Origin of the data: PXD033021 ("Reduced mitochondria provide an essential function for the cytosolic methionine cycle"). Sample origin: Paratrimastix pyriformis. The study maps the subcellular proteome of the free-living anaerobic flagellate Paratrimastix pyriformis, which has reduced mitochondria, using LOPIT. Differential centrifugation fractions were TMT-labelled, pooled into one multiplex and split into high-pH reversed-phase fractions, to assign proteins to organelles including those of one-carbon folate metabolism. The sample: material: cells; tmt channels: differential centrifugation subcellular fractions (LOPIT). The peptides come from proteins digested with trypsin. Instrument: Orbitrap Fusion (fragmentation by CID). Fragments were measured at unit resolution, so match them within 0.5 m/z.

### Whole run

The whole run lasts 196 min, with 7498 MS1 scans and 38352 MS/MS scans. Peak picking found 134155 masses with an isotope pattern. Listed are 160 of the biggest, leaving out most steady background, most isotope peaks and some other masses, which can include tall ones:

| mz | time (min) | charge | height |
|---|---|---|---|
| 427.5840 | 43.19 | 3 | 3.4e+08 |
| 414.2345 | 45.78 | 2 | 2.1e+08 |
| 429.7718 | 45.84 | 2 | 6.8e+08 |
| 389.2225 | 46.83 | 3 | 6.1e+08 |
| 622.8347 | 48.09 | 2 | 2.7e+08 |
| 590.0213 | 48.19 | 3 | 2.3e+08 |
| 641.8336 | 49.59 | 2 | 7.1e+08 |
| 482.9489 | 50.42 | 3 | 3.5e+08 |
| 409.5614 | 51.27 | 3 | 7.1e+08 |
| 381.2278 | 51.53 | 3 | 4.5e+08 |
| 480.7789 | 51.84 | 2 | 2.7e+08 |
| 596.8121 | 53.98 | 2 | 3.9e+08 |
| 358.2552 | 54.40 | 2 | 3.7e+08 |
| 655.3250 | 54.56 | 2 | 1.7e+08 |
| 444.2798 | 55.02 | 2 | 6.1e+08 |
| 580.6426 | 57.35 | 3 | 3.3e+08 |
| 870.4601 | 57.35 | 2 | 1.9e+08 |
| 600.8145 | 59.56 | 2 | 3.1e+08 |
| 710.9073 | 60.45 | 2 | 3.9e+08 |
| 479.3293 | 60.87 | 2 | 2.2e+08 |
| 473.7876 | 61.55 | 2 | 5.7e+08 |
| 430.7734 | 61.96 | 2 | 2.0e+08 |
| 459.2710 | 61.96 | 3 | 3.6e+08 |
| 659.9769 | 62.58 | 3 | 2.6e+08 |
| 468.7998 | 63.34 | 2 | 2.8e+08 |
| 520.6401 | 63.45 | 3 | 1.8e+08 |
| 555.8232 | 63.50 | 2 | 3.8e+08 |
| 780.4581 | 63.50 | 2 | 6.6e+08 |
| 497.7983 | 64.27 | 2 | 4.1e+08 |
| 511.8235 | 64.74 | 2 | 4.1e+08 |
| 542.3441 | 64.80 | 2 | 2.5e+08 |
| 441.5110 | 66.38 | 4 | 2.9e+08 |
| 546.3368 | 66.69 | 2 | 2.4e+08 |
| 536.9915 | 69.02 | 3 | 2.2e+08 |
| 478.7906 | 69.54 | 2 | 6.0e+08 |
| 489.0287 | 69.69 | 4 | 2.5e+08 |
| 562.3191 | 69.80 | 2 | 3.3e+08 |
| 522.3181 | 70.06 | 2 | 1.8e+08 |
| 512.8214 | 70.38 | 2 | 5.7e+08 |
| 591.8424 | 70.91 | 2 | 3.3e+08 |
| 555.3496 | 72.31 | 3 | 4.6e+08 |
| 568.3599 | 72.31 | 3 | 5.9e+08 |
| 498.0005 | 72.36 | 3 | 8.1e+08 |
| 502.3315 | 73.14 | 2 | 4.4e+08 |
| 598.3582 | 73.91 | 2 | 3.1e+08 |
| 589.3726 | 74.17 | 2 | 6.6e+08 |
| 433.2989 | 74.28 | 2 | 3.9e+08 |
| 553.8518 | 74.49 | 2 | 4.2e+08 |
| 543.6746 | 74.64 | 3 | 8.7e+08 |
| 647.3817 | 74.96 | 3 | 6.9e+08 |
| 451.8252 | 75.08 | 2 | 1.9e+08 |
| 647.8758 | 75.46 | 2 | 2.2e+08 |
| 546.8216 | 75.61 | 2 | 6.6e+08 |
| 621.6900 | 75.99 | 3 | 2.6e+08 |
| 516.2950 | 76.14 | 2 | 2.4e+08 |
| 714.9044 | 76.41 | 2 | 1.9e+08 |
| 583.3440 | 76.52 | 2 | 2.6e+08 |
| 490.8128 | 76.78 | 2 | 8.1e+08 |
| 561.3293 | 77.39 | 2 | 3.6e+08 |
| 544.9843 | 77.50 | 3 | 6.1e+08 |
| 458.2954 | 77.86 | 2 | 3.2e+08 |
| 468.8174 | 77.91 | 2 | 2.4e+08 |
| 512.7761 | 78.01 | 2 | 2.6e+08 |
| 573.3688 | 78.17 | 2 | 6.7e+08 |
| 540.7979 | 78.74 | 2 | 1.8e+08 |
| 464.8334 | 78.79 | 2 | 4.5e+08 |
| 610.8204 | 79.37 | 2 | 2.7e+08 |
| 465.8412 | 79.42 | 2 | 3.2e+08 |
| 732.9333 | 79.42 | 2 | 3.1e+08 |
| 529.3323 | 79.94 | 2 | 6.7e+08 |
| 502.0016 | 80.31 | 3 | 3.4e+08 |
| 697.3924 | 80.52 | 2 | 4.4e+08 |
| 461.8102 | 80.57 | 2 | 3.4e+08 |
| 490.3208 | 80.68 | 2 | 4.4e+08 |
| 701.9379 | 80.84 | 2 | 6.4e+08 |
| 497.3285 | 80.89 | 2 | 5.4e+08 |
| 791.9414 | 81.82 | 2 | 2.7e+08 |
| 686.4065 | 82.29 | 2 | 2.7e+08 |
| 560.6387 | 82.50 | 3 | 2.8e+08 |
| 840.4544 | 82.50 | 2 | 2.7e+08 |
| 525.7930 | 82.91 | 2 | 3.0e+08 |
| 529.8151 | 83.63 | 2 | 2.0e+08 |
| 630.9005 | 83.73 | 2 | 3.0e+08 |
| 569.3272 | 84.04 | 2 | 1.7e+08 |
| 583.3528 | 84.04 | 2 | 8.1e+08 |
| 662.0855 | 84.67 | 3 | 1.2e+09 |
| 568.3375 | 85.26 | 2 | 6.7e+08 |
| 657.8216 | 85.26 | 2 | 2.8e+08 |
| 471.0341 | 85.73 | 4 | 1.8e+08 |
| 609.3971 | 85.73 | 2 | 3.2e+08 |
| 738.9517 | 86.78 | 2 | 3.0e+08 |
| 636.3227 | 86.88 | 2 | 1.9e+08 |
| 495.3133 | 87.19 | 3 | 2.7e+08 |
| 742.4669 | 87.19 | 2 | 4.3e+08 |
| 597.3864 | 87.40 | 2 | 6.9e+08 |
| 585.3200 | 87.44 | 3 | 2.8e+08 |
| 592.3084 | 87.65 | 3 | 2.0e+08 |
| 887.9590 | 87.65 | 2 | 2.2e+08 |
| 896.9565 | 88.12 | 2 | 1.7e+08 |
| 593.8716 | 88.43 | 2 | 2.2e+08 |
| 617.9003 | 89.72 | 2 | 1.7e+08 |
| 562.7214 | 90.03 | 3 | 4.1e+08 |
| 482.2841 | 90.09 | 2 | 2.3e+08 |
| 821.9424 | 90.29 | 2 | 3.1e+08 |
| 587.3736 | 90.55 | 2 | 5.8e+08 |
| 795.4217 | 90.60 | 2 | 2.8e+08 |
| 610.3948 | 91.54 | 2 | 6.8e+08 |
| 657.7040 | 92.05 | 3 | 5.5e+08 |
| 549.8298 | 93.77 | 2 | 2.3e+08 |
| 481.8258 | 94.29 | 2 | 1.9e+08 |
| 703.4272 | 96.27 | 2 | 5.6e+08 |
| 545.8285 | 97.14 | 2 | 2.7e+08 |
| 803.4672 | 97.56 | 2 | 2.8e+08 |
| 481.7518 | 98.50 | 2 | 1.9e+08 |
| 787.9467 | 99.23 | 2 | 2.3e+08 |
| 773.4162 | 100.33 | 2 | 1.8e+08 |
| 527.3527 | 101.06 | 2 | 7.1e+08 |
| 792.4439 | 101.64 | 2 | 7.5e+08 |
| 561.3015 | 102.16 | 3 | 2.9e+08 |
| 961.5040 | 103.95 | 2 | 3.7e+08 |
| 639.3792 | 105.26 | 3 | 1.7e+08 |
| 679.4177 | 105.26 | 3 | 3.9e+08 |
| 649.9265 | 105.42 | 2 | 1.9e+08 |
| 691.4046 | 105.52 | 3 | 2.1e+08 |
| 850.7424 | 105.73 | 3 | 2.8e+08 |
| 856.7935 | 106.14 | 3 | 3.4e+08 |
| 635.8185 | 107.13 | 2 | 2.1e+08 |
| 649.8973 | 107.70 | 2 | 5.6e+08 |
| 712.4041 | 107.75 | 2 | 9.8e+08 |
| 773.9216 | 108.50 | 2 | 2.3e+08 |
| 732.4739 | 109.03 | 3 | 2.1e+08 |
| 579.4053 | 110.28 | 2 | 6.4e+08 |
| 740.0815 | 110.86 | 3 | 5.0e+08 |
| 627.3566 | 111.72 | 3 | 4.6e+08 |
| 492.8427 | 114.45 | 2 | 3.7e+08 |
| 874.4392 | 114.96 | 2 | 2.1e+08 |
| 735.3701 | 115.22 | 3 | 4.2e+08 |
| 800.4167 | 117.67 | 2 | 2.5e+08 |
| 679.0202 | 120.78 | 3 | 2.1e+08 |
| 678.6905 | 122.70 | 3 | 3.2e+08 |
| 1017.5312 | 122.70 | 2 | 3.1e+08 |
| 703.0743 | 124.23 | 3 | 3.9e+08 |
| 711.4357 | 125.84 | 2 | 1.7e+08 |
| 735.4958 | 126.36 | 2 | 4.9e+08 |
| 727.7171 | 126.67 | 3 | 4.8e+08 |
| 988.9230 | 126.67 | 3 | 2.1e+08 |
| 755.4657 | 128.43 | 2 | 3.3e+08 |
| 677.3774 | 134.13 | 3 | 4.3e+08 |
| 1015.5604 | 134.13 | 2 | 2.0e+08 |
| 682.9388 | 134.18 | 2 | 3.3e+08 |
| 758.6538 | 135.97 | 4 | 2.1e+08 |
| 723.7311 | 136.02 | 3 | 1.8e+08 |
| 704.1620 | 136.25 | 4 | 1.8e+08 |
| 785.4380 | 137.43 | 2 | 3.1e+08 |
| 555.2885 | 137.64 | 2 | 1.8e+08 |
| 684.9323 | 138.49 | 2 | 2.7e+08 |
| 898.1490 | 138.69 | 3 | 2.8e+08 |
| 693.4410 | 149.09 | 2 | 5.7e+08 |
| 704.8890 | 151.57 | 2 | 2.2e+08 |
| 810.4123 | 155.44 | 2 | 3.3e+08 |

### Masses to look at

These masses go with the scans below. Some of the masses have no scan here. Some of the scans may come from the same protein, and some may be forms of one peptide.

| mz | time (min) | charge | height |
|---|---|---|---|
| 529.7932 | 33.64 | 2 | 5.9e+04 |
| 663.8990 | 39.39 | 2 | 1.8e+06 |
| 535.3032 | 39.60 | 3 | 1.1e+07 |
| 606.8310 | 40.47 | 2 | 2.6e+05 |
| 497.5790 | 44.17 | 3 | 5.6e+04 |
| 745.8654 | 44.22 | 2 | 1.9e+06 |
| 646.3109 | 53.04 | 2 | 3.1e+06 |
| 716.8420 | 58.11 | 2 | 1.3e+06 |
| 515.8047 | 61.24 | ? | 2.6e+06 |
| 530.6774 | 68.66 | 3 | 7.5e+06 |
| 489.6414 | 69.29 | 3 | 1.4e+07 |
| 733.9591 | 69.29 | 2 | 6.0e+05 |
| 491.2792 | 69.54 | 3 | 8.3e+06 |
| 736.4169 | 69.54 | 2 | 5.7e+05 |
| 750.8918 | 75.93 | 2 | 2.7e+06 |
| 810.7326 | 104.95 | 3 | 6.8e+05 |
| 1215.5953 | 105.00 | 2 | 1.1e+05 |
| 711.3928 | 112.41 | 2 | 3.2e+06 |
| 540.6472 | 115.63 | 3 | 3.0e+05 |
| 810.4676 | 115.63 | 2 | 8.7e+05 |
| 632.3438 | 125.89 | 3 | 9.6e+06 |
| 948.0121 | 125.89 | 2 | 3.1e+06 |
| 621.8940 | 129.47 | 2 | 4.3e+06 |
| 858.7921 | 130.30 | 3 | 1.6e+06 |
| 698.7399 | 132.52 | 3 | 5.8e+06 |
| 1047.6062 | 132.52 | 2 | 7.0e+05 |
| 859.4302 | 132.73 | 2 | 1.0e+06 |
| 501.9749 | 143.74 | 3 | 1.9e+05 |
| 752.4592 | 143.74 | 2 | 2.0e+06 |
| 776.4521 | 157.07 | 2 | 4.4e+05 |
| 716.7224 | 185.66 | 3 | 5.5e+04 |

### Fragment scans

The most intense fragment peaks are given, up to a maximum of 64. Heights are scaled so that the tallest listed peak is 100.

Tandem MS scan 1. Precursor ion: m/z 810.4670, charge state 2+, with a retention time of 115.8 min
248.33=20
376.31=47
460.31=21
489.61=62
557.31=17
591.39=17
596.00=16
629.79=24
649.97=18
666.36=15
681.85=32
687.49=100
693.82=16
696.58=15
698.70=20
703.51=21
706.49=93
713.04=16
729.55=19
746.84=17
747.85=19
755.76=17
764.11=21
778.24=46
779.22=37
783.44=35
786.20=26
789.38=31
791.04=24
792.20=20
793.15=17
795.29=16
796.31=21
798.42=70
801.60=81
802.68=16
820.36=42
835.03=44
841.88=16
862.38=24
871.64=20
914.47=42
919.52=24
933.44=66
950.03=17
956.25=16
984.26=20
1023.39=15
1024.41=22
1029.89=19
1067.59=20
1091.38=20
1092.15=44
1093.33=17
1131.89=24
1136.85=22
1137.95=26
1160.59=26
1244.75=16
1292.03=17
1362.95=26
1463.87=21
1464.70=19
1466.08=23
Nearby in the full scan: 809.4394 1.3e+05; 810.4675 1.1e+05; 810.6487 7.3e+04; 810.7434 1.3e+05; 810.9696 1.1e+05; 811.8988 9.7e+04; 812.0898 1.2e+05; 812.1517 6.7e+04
Fragment assignments:
ion	m/z
y1	376.31
b2	460.31
y2	489.61
b3	591.39
y4	687.49
b4	706.49
p-H2O²⁺	801.60
b5	820.36
y6	914.47
b6	933.44
y8	1160.59
b9	1244.75
ID: [TMT6plex]-VMMDNIPTIK[TMT6plex]
Assignment confidence: 0.99

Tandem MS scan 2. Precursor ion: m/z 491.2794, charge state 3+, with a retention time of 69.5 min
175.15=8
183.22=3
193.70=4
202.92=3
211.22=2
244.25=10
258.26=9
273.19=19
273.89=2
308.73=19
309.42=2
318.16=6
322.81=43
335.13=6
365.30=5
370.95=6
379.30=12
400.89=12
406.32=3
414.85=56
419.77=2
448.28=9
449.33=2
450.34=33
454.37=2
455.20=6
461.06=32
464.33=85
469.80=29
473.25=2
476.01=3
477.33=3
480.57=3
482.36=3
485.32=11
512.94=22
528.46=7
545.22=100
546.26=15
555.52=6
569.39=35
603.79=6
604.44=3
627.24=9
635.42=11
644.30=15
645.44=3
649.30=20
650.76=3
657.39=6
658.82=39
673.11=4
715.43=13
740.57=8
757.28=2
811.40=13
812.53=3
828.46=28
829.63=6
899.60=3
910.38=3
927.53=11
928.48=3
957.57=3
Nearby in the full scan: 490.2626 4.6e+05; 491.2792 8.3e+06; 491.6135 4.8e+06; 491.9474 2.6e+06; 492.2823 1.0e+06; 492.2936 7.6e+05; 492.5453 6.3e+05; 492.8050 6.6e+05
Fragment assignments:
ion	m/z
y1	175.15
b1²⁺	193.70
b2²⁺	258.26
y4²⁺	273.19
y5²⁺ or b3²⁺	322.81
y2	335.13
b4²⁺	379.30
y7²⁺ or b5²⁺	414.85
y3	448.28
y3 isotope	449.33
b6²⁺	464.33
p-H2O³⁺	485.32
b7²⁺	512.94
y4	545.22
y4 isotope	546.26
b8²⁺	569.39
b3-NH3 or y5-NH3	627.24
y5 or b3	644.30
b9²⁺	649.30
y6	715.43
y7-NH3 or b5-NH3	811.40
y7 or b5	828.46
b6	927.53
b6 isotope	928.48
y8	957.57
ID: [TMT6plex]-REELAVPLC[Carbamidomethyl]R
Assignment confidence: 0.99

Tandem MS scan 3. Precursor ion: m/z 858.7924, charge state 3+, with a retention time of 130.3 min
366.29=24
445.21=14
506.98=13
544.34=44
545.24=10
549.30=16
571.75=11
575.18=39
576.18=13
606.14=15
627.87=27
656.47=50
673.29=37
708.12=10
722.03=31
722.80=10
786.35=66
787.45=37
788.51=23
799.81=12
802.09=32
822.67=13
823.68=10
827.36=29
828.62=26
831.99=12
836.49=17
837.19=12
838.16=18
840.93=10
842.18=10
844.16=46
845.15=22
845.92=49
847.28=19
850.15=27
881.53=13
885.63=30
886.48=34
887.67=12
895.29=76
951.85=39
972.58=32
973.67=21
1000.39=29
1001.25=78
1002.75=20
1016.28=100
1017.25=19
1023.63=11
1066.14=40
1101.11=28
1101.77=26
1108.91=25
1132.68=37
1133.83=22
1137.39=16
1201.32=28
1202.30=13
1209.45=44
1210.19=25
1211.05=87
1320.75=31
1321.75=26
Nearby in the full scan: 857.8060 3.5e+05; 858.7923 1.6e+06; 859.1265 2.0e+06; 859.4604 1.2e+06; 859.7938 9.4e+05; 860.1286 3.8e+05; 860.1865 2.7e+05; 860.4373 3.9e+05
Fragment assignments:
ion	m/z
b4²⁺	366.29
y4	445.21
y5	544.34
y5 isotope	545.24
b3	575.18
b3 isotope	576.18
b9²⁺	627.87
b10²⁺	656.47
y6	673.29
b11²⁺	722.03
y7	786.35
y7 isotope	787.45
b12²⁺	802.09
b13-H2O²⁺	836.49
b13²⁺	845.92
y8	885.63
b14²⁺	895.29
b15²⁺	951.85
y9	972.58
y9 isotope	973.67
b16²⁺	1016.28
b7-NH3	1023.63
b18²⁺	1101.11
y20²⁺	1108.91
y10	1132.68
y10 isotope	1133.83
y12	1320.75
y12 isotope	1321.75
ID: [TMT6plex]-ETDRLPVTIGMC[Carbamidomethyl]SVLEVAAQR
Assignment confidence: 0.99

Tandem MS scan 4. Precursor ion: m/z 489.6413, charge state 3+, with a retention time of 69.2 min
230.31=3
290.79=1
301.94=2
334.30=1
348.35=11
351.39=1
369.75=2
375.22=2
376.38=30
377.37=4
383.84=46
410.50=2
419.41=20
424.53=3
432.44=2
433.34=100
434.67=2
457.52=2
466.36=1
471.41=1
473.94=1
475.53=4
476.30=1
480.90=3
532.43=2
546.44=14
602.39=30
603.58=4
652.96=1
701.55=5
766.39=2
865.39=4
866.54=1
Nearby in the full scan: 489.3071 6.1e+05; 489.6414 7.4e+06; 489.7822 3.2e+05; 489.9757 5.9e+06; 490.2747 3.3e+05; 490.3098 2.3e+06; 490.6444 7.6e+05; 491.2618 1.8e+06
Fragment assignments:
ion	m/z
y3²⁺	301.94
b4²⁺	348.35
y1	376.38
y1 isotope	377.37
b5²⁺	383.84
b6²⁺	433.34
b7-H2O²⁺	480.90
b8²⁺	546.44
y3	602.39
y3 isotope	603.58
y4	701.55
b5	766.39
b6	865.39
b6 isotope	866.54
ID: [TMT6plex]-VHNDAVLIK[TMT6plex]
Assignment confidence: 0.99

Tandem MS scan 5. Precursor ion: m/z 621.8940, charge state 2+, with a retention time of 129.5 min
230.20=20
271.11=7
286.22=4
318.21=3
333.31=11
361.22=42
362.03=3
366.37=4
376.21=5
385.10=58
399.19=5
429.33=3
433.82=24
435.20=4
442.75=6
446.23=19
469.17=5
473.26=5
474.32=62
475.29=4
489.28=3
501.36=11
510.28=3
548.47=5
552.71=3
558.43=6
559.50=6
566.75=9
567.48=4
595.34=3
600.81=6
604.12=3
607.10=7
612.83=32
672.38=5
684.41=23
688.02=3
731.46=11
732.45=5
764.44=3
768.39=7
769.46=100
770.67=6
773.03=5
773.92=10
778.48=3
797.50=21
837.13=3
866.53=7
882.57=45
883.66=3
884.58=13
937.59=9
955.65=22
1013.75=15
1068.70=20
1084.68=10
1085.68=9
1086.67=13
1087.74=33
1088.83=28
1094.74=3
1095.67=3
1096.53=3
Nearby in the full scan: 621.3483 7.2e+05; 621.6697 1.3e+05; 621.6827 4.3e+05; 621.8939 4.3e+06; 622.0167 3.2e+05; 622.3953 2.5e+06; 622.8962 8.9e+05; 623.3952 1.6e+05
Fragment assignments:
ion	m/z
a1	333.31
b1	361.22
b1 isotope	362.03
y7²⁺	385.10
y4-NH3	429.33
y4	446.23
b2	474.32
b2 isotope	475.29
y5	559.50
p-H2O²⁺	612.83
y6	672.38
b4	684.41
y7	769.46
b5	797.50
b6-H2O	866.53
y8	882.57
y8 isotope	883.66
b6	884.58
b7-H2O	937.59
b7	955.65
b8	1068.70
ID: [TMT6plex]-MLPLISAIR
Assignment confidence: 0.99

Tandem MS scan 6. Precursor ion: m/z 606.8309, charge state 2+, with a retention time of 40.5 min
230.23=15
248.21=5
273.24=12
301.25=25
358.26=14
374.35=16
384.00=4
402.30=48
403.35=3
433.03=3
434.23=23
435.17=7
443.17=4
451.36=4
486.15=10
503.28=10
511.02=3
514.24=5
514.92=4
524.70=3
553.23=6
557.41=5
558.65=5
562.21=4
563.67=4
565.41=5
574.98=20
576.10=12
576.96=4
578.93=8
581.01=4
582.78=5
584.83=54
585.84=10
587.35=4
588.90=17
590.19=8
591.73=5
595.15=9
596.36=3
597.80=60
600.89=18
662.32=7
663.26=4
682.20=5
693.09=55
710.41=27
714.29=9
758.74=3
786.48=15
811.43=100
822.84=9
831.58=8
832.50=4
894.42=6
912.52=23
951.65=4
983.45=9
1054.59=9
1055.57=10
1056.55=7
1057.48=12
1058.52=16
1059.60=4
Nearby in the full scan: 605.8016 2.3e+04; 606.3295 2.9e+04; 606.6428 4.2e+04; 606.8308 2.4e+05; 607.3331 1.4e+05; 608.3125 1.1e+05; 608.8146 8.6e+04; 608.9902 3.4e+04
Fragment assignments:
ion	m/z
a1	273.24
b1	301.25
a2	374.35
b2	402.30
b2 isotope	403.35
y5	503.28
b4	596.36
p-H2O²⁺	597.80
b5	710.41
y7	714.29
y8	811.43
y9	912.52
b8	951.65
ID: [TMT6plex]-ATPPNPSGSR
Assignment confidence: 0.99

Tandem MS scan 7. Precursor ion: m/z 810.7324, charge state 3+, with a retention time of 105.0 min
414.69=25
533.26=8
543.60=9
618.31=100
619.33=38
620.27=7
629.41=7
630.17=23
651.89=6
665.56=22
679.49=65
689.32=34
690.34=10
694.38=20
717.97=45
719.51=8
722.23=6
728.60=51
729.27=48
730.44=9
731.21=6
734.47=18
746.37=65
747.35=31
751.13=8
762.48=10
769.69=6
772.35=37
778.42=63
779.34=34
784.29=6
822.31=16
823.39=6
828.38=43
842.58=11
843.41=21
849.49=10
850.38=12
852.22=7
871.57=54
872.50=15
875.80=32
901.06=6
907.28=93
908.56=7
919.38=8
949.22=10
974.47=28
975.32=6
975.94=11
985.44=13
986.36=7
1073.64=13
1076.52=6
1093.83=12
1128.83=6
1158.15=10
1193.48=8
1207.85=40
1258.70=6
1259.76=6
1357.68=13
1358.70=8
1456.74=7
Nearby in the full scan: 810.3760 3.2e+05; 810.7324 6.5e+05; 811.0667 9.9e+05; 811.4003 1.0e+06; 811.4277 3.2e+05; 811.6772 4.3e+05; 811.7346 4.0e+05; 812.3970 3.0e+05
Fragment assignments:
ion	m/z
y5	618.31
y5 isotope	619.33
b10²⁺	630.17
b11²⁺	679.49
y6	689.32
y6 isotope	690.34
b12²⁺	728.60
y7	746.37
y7 isotope	747.35
b13²⁺	778.42
b6	822.31
b6 isotope	823.39
b15²⁺	871.57
b16²⁺	907.28
y9	974.47
y9 isotope	975.32
b7	985.44
b7 isotope	986.36
y10	1073.64
b10	1258.70
b10 isotope	1259.76
b11	1357.68
b11 isotope	1358.70
b12	1456.74
ID: [TMT6plex]-GM[Oxidation]TTDAYTGDVVVEGAPQFAR
Assignment confidence: 0.99

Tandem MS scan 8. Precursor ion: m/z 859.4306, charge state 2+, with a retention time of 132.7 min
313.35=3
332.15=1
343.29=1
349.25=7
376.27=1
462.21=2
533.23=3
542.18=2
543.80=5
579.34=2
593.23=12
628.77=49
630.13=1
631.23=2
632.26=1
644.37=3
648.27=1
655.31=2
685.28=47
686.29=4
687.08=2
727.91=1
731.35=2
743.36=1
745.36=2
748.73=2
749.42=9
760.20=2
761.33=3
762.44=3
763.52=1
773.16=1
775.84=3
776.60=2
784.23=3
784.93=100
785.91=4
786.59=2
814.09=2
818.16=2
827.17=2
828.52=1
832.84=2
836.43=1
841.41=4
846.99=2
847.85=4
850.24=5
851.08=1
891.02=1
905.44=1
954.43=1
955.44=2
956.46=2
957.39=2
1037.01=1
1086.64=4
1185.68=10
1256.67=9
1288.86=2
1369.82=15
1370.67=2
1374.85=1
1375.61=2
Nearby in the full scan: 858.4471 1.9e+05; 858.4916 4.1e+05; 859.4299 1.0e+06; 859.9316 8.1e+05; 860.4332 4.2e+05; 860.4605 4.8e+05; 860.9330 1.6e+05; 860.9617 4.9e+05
Fragment assignments:
ion	m/z
y3	349.25
y4	462.21
y5	533.23
b4	644.37
y7	761.33
b8	1086.64
b9	1185.68
b10	1256.67
b11	1369.82
b11 isotope	1370.67
ID: [TMT6plex]-AIDDPSEEVALQAM
Assignment confidence: 0.90

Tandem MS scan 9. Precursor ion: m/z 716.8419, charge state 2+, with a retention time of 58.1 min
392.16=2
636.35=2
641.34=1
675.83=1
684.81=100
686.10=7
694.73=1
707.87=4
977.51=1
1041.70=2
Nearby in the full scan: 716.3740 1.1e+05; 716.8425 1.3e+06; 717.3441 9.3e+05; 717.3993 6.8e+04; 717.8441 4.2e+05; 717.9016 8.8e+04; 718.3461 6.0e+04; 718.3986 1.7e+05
Fragment assignments:
ion	m/z
y3	392.16
p-H2O²⁺	707.87
ID: [TMT6plex]-GLTYM[Oxidation]TEGC[Carbamidomethyl]R
Assignment confidence: 0.60

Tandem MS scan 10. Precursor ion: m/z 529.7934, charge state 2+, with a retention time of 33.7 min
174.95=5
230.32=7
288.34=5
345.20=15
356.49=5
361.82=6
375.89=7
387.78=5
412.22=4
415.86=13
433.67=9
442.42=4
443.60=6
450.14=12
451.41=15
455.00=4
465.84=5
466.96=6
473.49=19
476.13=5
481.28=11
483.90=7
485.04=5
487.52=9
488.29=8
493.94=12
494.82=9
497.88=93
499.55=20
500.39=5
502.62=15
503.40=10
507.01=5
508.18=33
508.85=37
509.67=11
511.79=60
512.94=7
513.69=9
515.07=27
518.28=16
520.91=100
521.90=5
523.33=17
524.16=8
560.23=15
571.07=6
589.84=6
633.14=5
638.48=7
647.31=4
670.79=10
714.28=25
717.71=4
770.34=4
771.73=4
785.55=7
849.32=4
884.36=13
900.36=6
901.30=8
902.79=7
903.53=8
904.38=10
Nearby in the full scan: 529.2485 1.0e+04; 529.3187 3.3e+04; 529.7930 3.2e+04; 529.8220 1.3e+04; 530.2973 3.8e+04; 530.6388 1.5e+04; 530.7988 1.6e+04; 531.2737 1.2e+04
Fragment assignments:
ion	m/z
y1	174.95
b1	345.20
p-H2O²⁺	520.91
b3	560.23
y6	714.28
b5	785.55
b6	884.36
ID: [TMT6plex]-DQSPQVR
Assignment confidence: 0.85

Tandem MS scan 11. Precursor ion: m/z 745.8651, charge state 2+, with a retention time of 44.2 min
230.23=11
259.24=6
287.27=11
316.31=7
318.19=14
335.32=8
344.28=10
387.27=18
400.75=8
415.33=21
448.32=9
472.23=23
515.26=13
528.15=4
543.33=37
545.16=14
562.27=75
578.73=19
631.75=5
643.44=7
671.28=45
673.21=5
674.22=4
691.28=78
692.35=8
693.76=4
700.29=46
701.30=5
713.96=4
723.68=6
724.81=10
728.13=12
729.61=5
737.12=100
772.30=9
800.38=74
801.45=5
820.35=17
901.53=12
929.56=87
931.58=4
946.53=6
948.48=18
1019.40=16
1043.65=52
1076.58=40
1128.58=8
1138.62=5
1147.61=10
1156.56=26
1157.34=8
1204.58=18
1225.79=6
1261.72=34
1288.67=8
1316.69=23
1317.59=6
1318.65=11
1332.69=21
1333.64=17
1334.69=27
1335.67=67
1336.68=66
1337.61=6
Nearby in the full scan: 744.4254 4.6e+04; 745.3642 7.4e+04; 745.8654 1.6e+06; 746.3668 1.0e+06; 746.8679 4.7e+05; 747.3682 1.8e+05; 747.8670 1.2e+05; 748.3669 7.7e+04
Fragment assignments:
ion	m/z
a1	259.24
b1	287.27
a2	316.31
y2-NH3	318.19
y2	335.32
b2	344.28
a3	387.27
b3	415.33
y3	448.32
b4	472.23
a5	515.26
b5	543.33
y4-NH3	545.16
y4	562.27
a6	643.44
b6	671.28
y5-H2O	673.21
y5	691.28
y5 isotope	692.35
p-H2O²⁺	737.12
b7	800.38
b7 isotope	801.45
y6	820.35
b8	929.56
y7-NH3	931.58
y7	948.48
y8	1019.40
b9	1043.65
y9	1076.58
a10	1128.58
b10-H2O	1138.62
y10	1147.61
b10	1156.56
y11	1204.58
a11	1288.67
b11	1316.69
b11 isotope	1317.59
ID: [TMT6plex]-GGAGAQEENLC[Carbamidomethyl]R
Assignment confidence: 0.99

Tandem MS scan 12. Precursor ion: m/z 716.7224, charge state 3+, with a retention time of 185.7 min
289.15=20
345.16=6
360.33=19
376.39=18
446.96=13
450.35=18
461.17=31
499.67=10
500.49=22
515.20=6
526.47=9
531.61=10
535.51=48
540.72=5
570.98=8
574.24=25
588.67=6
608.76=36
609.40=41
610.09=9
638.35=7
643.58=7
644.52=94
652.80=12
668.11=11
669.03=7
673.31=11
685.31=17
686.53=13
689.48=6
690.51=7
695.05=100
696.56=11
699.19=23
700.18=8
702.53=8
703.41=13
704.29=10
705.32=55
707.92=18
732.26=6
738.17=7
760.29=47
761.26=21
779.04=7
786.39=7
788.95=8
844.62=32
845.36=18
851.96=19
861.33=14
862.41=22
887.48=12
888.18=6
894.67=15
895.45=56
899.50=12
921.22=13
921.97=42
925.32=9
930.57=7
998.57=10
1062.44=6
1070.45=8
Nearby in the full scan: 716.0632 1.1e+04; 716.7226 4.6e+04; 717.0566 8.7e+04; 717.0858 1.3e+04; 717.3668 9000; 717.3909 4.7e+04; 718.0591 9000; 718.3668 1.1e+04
Fragment assignments:
ion	m/z
y2	289.15
y4	461.17
b3	515.20
b9-H2O²⁺	526.47
b9²⁺	535.51
y10²⁺	540.72
y5	574.24
b10²⁺	608.76
b11²⁺	644.52
y6-H2O	685.31
b12²⁺	695.05
y6	703.41
y7	760.29
y7 isotope	761.26
b14-H2O²⁺	779.04
b6	786.39
b15²⁺	844.62
y8	861.33
b16²⁺	895.45
b7	899.50
b17²⁺	930.57
b8	998.57
y10-NH3	1062.44
ID: [TMT6plex]-GDLAAQ[Deamidated]LVAFATGELTANR
Assignment confidence: 0.95

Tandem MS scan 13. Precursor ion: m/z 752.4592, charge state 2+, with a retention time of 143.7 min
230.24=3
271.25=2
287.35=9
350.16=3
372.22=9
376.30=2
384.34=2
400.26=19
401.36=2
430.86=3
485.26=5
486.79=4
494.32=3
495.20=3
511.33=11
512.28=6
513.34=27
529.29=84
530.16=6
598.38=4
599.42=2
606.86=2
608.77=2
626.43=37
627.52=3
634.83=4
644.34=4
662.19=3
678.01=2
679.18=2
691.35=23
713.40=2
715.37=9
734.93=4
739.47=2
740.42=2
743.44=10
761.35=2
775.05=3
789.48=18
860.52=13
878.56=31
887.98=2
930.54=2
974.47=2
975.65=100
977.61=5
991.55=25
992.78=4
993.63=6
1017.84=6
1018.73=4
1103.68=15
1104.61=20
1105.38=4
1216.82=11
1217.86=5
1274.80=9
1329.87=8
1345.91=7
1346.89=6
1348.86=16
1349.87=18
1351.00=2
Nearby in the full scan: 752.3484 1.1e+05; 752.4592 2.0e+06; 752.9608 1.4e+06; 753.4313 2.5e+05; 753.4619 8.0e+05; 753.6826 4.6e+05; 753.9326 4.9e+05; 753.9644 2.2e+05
Fragment assignments:
ion	m/z
y2-NH3	271.25
b1	287.35
a2	372.22
y3-NH3	384.34
b2	400.26
a3	485.26
y4-H2O	511.33
b3	513.34
y4	529.29
y4 isotope	530.16
a4	598.38
b4	626.43
b4 isotope	627.52
y5	644.34
y6	715.37
p-H2O²⁺	743.44
b5	789.48
b6	860.52
y7	878.56
y8-NH3	974.47
b7	975.65
y8	991.55
b8	1103.68
y9	1104.61
b9	1216.82
b10	1329.87
ID: [TMT6plex]-GLLLYADQILR
Assignment confidence: 0.99

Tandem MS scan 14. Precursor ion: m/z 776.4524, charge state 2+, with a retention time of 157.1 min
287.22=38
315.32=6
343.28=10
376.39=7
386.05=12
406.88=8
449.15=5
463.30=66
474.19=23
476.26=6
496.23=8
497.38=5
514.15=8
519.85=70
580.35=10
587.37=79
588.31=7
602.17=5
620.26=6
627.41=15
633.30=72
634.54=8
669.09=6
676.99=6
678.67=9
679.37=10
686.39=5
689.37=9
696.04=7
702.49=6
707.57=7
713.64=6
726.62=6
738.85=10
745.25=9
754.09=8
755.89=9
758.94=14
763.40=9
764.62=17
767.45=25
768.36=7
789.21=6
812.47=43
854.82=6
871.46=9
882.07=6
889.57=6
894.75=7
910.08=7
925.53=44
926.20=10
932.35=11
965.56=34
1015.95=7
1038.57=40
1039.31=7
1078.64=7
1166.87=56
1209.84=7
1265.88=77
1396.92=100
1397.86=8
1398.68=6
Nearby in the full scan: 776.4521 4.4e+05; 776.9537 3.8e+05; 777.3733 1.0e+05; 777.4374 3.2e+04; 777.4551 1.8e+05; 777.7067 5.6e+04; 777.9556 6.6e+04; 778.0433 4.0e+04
Fragment assignments:
ion	m/z
y2	287.22
a1	315.32
b1	343.28
y3	386.05
b2	474.19
y4-H2O	496.23
y4	514.15
b3	587.37
b3 isotope	588.31
y5	627.41
p-H2O²⁺	767.45
b5	812.47
b6	925.53
y8	965.56
b7	1038.57
y9	1078.64
b8	1166.87
y10	1209.84
b9	1265.88
b10	1396.92
b10 isotope	1397.86
ID: [TMT6plex]-LMLPQILQVMH
Assignment confidence: 0.99

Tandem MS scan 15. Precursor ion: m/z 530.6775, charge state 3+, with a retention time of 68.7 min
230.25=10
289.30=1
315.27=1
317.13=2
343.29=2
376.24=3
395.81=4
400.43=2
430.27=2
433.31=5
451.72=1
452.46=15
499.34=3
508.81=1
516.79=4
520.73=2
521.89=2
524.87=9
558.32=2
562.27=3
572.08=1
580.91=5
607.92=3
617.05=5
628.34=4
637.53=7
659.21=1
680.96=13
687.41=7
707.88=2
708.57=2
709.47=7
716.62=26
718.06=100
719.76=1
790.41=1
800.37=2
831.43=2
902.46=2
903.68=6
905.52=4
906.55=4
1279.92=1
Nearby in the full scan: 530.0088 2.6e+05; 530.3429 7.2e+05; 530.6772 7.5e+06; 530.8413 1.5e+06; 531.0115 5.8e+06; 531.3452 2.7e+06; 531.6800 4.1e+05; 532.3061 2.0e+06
Fragment assignments:
ion	m/z
b1	317.13
y1	376.24
y3²⁺	395.81
b2	430.27
y4²⁺	452.46
y5²⁺	516.79
p-H2O³⁺	524.87
b3	558.32
y6²⁺	580.91
b7²⁺	607.92
y7²⁺	637.53
b4	687.41
y2-NH3	716.62
y4	903.68
ID: [TMT6plex]-SLQEIGK[TMT6plex]K[TMT6plex]
Assignment confidence: 0.99

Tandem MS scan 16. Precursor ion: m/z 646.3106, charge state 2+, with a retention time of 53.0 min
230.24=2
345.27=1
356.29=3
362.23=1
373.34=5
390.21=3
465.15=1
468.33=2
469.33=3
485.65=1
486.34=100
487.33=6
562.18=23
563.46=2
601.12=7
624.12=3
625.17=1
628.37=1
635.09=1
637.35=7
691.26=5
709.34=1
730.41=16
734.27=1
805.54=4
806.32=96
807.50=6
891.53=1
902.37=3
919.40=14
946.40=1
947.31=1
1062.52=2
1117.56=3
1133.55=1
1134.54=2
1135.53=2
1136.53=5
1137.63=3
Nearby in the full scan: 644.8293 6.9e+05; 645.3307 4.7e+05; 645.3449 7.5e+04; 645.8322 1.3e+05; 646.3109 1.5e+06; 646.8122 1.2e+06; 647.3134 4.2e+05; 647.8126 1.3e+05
Fragment assignments:
ion	m/z
y3-NH3	356.29
a1	362.23
y3	373.34
b1	390.21
y4-H2O	468.33
y4-NH3	469.33
y4	486.34
y4 isotope	487.33
b3	562.18
p-H2O²⁺	637.35
b4	691.26
y6	730.41
b5	806.32
b5 isotope	807.50
b6	919.40
b8	1117.56
ID: [TMT6plex]-C[Carbamidomethyl]GDEDLPTR
Assignment confidence: 0.99

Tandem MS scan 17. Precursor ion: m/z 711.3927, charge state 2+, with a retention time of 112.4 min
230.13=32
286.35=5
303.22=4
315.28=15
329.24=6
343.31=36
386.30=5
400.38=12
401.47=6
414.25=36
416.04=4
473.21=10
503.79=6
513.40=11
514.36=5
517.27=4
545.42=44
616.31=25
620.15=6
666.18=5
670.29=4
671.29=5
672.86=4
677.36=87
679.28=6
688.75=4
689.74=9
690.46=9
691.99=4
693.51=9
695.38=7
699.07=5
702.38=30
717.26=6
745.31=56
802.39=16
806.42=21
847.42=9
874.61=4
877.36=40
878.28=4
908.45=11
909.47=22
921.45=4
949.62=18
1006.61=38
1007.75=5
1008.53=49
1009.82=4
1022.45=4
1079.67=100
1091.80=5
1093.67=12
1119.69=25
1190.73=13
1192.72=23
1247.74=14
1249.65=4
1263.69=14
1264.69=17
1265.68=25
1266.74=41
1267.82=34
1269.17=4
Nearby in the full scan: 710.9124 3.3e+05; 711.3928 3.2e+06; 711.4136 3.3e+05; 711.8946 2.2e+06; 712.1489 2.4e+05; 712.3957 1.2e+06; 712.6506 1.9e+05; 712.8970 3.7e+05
Fragment assignments:
ion	m/z
y3	303.22
a1	315.28
b1	343.31
a2	386.30
b2	414.25
y5	473.21
a3	517.27
b3	545.42
b4	616.31
y7	677.36
p-H2O²⁺	702.38
b5	745.31
b6	802.39
y8	806.42
y9	877.36
y9 isotope	878.28
a7	921.45
b7	949.62
b8	1006.61
b8 isotope	1007.75
y10	1008.53
y11	1079.67
b9	1119.69
b10	1190.73
b11	1247.74
ID: [TMT6plex]-LAMAEGFGIAGR
Assignment confidence: 0.99

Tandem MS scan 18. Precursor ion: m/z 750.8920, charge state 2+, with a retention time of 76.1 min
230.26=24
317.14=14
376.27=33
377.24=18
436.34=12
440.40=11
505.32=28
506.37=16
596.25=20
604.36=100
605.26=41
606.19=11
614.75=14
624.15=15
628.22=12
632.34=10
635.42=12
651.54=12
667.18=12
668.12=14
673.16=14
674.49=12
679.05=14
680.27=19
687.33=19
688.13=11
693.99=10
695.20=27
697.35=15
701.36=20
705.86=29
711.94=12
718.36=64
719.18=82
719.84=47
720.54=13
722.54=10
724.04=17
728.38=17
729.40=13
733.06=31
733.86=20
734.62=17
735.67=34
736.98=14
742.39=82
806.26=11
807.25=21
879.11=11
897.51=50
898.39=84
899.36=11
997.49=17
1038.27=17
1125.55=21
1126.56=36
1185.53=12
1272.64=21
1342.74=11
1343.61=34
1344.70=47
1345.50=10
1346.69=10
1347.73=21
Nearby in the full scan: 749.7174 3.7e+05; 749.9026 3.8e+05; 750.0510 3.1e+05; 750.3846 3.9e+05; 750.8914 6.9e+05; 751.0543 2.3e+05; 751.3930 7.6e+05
Fragment assignments:
ion	m/z
b1	317.14
y1	376.27
a2	436.34
y2	505.32
a3	596.25
y3	604.36
y3 isotope	605.26
b3	624.15
b4	695.20
y4-H2O	701.36
y4	719.18
y5	806.26
b6	897.51
b8	1125.55
ID: [TMT6plex]-SFC[Carbamidomethyl]ASDVEK[TMT6plex]
Assignment confidence: 0.99

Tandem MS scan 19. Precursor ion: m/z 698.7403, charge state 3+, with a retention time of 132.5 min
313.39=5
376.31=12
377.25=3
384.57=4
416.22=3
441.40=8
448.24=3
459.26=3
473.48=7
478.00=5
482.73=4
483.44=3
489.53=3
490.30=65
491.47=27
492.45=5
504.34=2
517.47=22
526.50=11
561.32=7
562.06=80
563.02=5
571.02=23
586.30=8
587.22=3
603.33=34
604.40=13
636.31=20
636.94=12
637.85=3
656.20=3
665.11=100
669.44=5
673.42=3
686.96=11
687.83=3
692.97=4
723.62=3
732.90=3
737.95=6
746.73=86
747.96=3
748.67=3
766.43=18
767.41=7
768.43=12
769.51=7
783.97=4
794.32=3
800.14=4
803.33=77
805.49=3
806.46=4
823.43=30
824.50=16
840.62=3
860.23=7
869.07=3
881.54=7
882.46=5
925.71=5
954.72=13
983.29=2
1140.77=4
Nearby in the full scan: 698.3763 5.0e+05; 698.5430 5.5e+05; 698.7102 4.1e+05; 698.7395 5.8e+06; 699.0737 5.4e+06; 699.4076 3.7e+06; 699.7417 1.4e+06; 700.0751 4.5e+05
Fragment assignments:
ion	m/z
y1	376.31
y1 isotope	377.25
b6²⁺	441.40
b2	459.26
y2	490.30
y2 isotope	491.47
b8-H2O²⁺	526.50
b9-H2O²⁺	562.06
b9²⁺	571.02
y3	603.33
y3 isotope	604.40
b10²⁺	636.31
b11²⁺	665.11
b4	669.44
b12²⁺	746.73
y4	766.43
y4 isotope	767.41
b5	768.43
b5 isotope	769.51
b13²⁺	803.33
y5-H2O	805.49
y5-NH3	806.46
y5	823.43
y5 isotope	824.50
y14²⁺	869.07
b6	881.54
b9	1140.77
ID: [TMT6plex]-QTPLVLTSAMGYINK[TMT6plex]
Assignment confidence: 0.99

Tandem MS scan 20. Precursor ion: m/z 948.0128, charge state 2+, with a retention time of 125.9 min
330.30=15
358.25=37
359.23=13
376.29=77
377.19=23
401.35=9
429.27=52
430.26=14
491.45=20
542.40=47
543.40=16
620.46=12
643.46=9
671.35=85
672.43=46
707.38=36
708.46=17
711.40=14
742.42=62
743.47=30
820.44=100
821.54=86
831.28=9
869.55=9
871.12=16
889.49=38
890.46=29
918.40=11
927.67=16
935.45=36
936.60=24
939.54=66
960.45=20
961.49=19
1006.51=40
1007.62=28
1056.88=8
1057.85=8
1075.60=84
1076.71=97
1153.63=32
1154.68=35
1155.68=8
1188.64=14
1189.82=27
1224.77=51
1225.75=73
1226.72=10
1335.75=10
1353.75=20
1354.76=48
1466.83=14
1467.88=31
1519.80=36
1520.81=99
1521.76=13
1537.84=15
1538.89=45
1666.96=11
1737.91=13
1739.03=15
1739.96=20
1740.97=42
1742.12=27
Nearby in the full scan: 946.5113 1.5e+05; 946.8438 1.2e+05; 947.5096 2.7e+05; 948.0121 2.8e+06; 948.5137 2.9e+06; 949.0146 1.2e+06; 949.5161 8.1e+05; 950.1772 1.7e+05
Fragment assignments:
ion	m/z
a1	330.30
b1	358.25
y1	376.29
y1 isotope	377.19
a2	401.35
b2	429.27
b2 isotope	430.26
y2	491.45
b3	542.40
b3 isotope	543.40
y3	620.46
a4	643.46
b4	671.35
b4 isotope	672.43
y4	707.38
y4 isotope	708.46
b5	742.42
b5 isotope	743.47
y5	820.44
b6	889.49
y6-NH3	918.40
y6	935.45
y6 isotope	936.60
b7	960.45
y7	1006.51
y7 isotope	1007.62
b8	1075.60
y8	1153.63
b9	1188.64
y9	1224.77
y10-H2O	1335.75
y10	1353.75
y11	1466.83
b12	1519.80
y12	1537.84
ID: [TMT6plex]-QALEAFADLSEDK[TMT6plex]
Assignment confidence: 0.99

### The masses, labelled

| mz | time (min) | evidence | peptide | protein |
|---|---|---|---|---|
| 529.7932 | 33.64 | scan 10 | [TMT6plex]-DQSPQVR | Uncharacterized protein (A0ABQ8UD57) |
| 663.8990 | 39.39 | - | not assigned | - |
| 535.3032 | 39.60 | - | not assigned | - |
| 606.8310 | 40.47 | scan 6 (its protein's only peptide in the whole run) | [TMT6plex]-ATPPNPSGSR | Nascent polypeptide-associated complex subunit alpha, muscle-specific form-like (A0ABQ8UY79) (rests on one peptide) |
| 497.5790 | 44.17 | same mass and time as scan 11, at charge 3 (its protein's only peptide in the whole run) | [TMT6plex]-GGAGAQEENLC[Carbamidomethyl]R | TIGR02452 family protein (A0ABQ8UHX8) (rests on one peptide) |
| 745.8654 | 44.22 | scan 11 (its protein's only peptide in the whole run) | [TMT6plex]-GGAGAQEENLC[Carbamidomethyl]R | TIGR02452 family protein (A0ABQ8UHX8) (rests on one peptide) |
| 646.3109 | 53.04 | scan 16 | [TMT6plex]-C[Carbamidomethyl]GDEDLPTR | Uncharacterized protein (A0ABQ8UD57) |
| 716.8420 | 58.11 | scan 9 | [TMT6plex]-GLTYM[Oxidation]TEGC[Carbamidomethyl]R (uncertain) | Uncharacterized protein (A0ABQ8UD57), if the peptide is right |
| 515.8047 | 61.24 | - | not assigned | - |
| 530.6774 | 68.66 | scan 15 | [TMT6plex]-SLQEIGK[TMT6plex]K[TMT6plex] | Uncharacterized protein (A0ABQ8UD57) |
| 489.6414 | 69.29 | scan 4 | [TMT6plex]-VHNDAVLIK[TMT6plex] | Uncharacterized protein (A0ABQ8UD57) |
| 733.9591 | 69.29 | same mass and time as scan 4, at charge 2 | [TMT6plex]-VHNDAVLIK[TMT6plex] | Uncharacterized protein (A0ABQ8UD57) |
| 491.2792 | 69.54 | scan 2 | [TMT6plex]-REELAVPLC[Carbamidomethyl]R | Uncharacterized protein (A0ABQ8UD57) |
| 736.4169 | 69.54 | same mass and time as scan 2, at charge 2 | [TMT6plex]-REELAVPLC[Carbamidomethyl]R | Uncharacterized protein (A0ABQ8UD57) |
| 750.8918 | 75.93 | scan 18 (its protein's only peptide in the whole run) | [TMT6plex]-SFC[Carbamidomethyl]ASDVEK[TMT6plex] | FZ domain-containing protein (A0ABQ8UTU3) (rests on one peptide) |
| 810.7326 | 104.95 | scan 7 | [TMT6plex]-GM[Oxidation]TTDAYTGDVVVEGAPQFAR | Uncharacterized protein (A0ABQ8UD57) |
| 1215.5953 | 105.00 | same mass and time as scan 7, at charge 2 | [TMT6plex]-GM[Oxidation]TTDAYTGDVVVEGAPQFAR | Uncharacterized protein (A0ABQ8UD57) |
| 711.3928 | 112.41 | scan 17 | [TMT6plex]-LAMAEGFGIAGR | Uncharacterized protein (A0ABQ8UD57) |
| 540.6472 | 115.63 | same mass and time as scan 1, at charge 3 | [TMT6plex]-VMMDNIPTIK[TMT6plex] | Uncharacterized protein (A0ABQ8UD57) |
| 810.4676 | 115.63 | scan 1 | [TMT6plex]-VMMDNIPTIK[TMT6plex] | Uncharacterized protein (A0ABQ8UD57) |
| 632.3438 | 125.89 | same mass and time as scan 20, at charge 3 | [TMT6plex]-QALEAFADLSEDK[TMT6plex] | Uncharacterized protein (A0ABQ8UD57) |
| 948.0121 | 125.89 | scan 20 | [TMT6plex]-QALEAFADLSEDK[TMT6plex] | Uncharacterized protein (A0ABQ8UD57) |
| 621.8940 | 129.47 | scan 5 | [TMT6plex]-MLPLISAIR | Uncharacterized protein (A0ABQ8UD57) |
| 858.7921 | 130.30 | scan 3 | [TMT6plex]-ETDRLPVTIGMC[Carbamidomethyl]SVLEVAAQR | Uncharacterized protein (A0ABQ8UD57) |
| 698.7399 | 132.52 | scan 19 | [TMT6plex]-QTPLVLTSAMGYINK[TMT6plex] | Uncharacterized protein (A0ABQ8UD57) |
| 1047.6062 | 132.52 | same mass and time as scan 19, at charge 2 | [TMT6plex]-QTPLVLTSAMGYINK[TMT6plex] | Uncharacterized protein (A0ABQ8UD57) |
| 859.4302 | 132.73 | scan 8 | [TMT6plex]-AIDDPSEEVALQAM | Uncharacterized protein (A0ABQ8UD57) |
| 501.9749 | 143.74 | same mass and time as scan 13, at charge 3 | [TMT6plex]-GLLLYADQILR | Uncharacterized protein (A0ABQ8UD57) |
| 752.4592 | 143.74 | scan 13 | [TMT6plex]-GLLLYADQILR | Uncharacterized protein (A0ABQ8UD57) |
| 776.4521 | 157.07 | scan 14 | [TMT6plex]-LMLPQILQVMH | Uncharacterized protein (A0ABQ8UD57) |
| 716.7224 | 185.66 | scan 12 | [TMT6plex]-GDLAAQ[Deamidated]LVAFATGELTANR | Uncharacterized protein (A0ABQ8UD57) |

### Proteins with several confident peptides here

- Scans 1, 2, 3, 4, 5, 7, 8, 10, 12, 13, 14, 15, 16, 17, 19 and 20: 16 peptides of Uncharacterized protein (PAPYR_7483, A0ABQ8UD57). These scans cover residues 41-63, 92-110, 179-187, 284-304, 311-321, 727-747, 841-850, 1117-1125, 1133-1143, 1190-1210, 1364-1373, 1454-1466, 1675-1688 and 1882-1888 of its 1901 residues. Scan 9 may belong here too.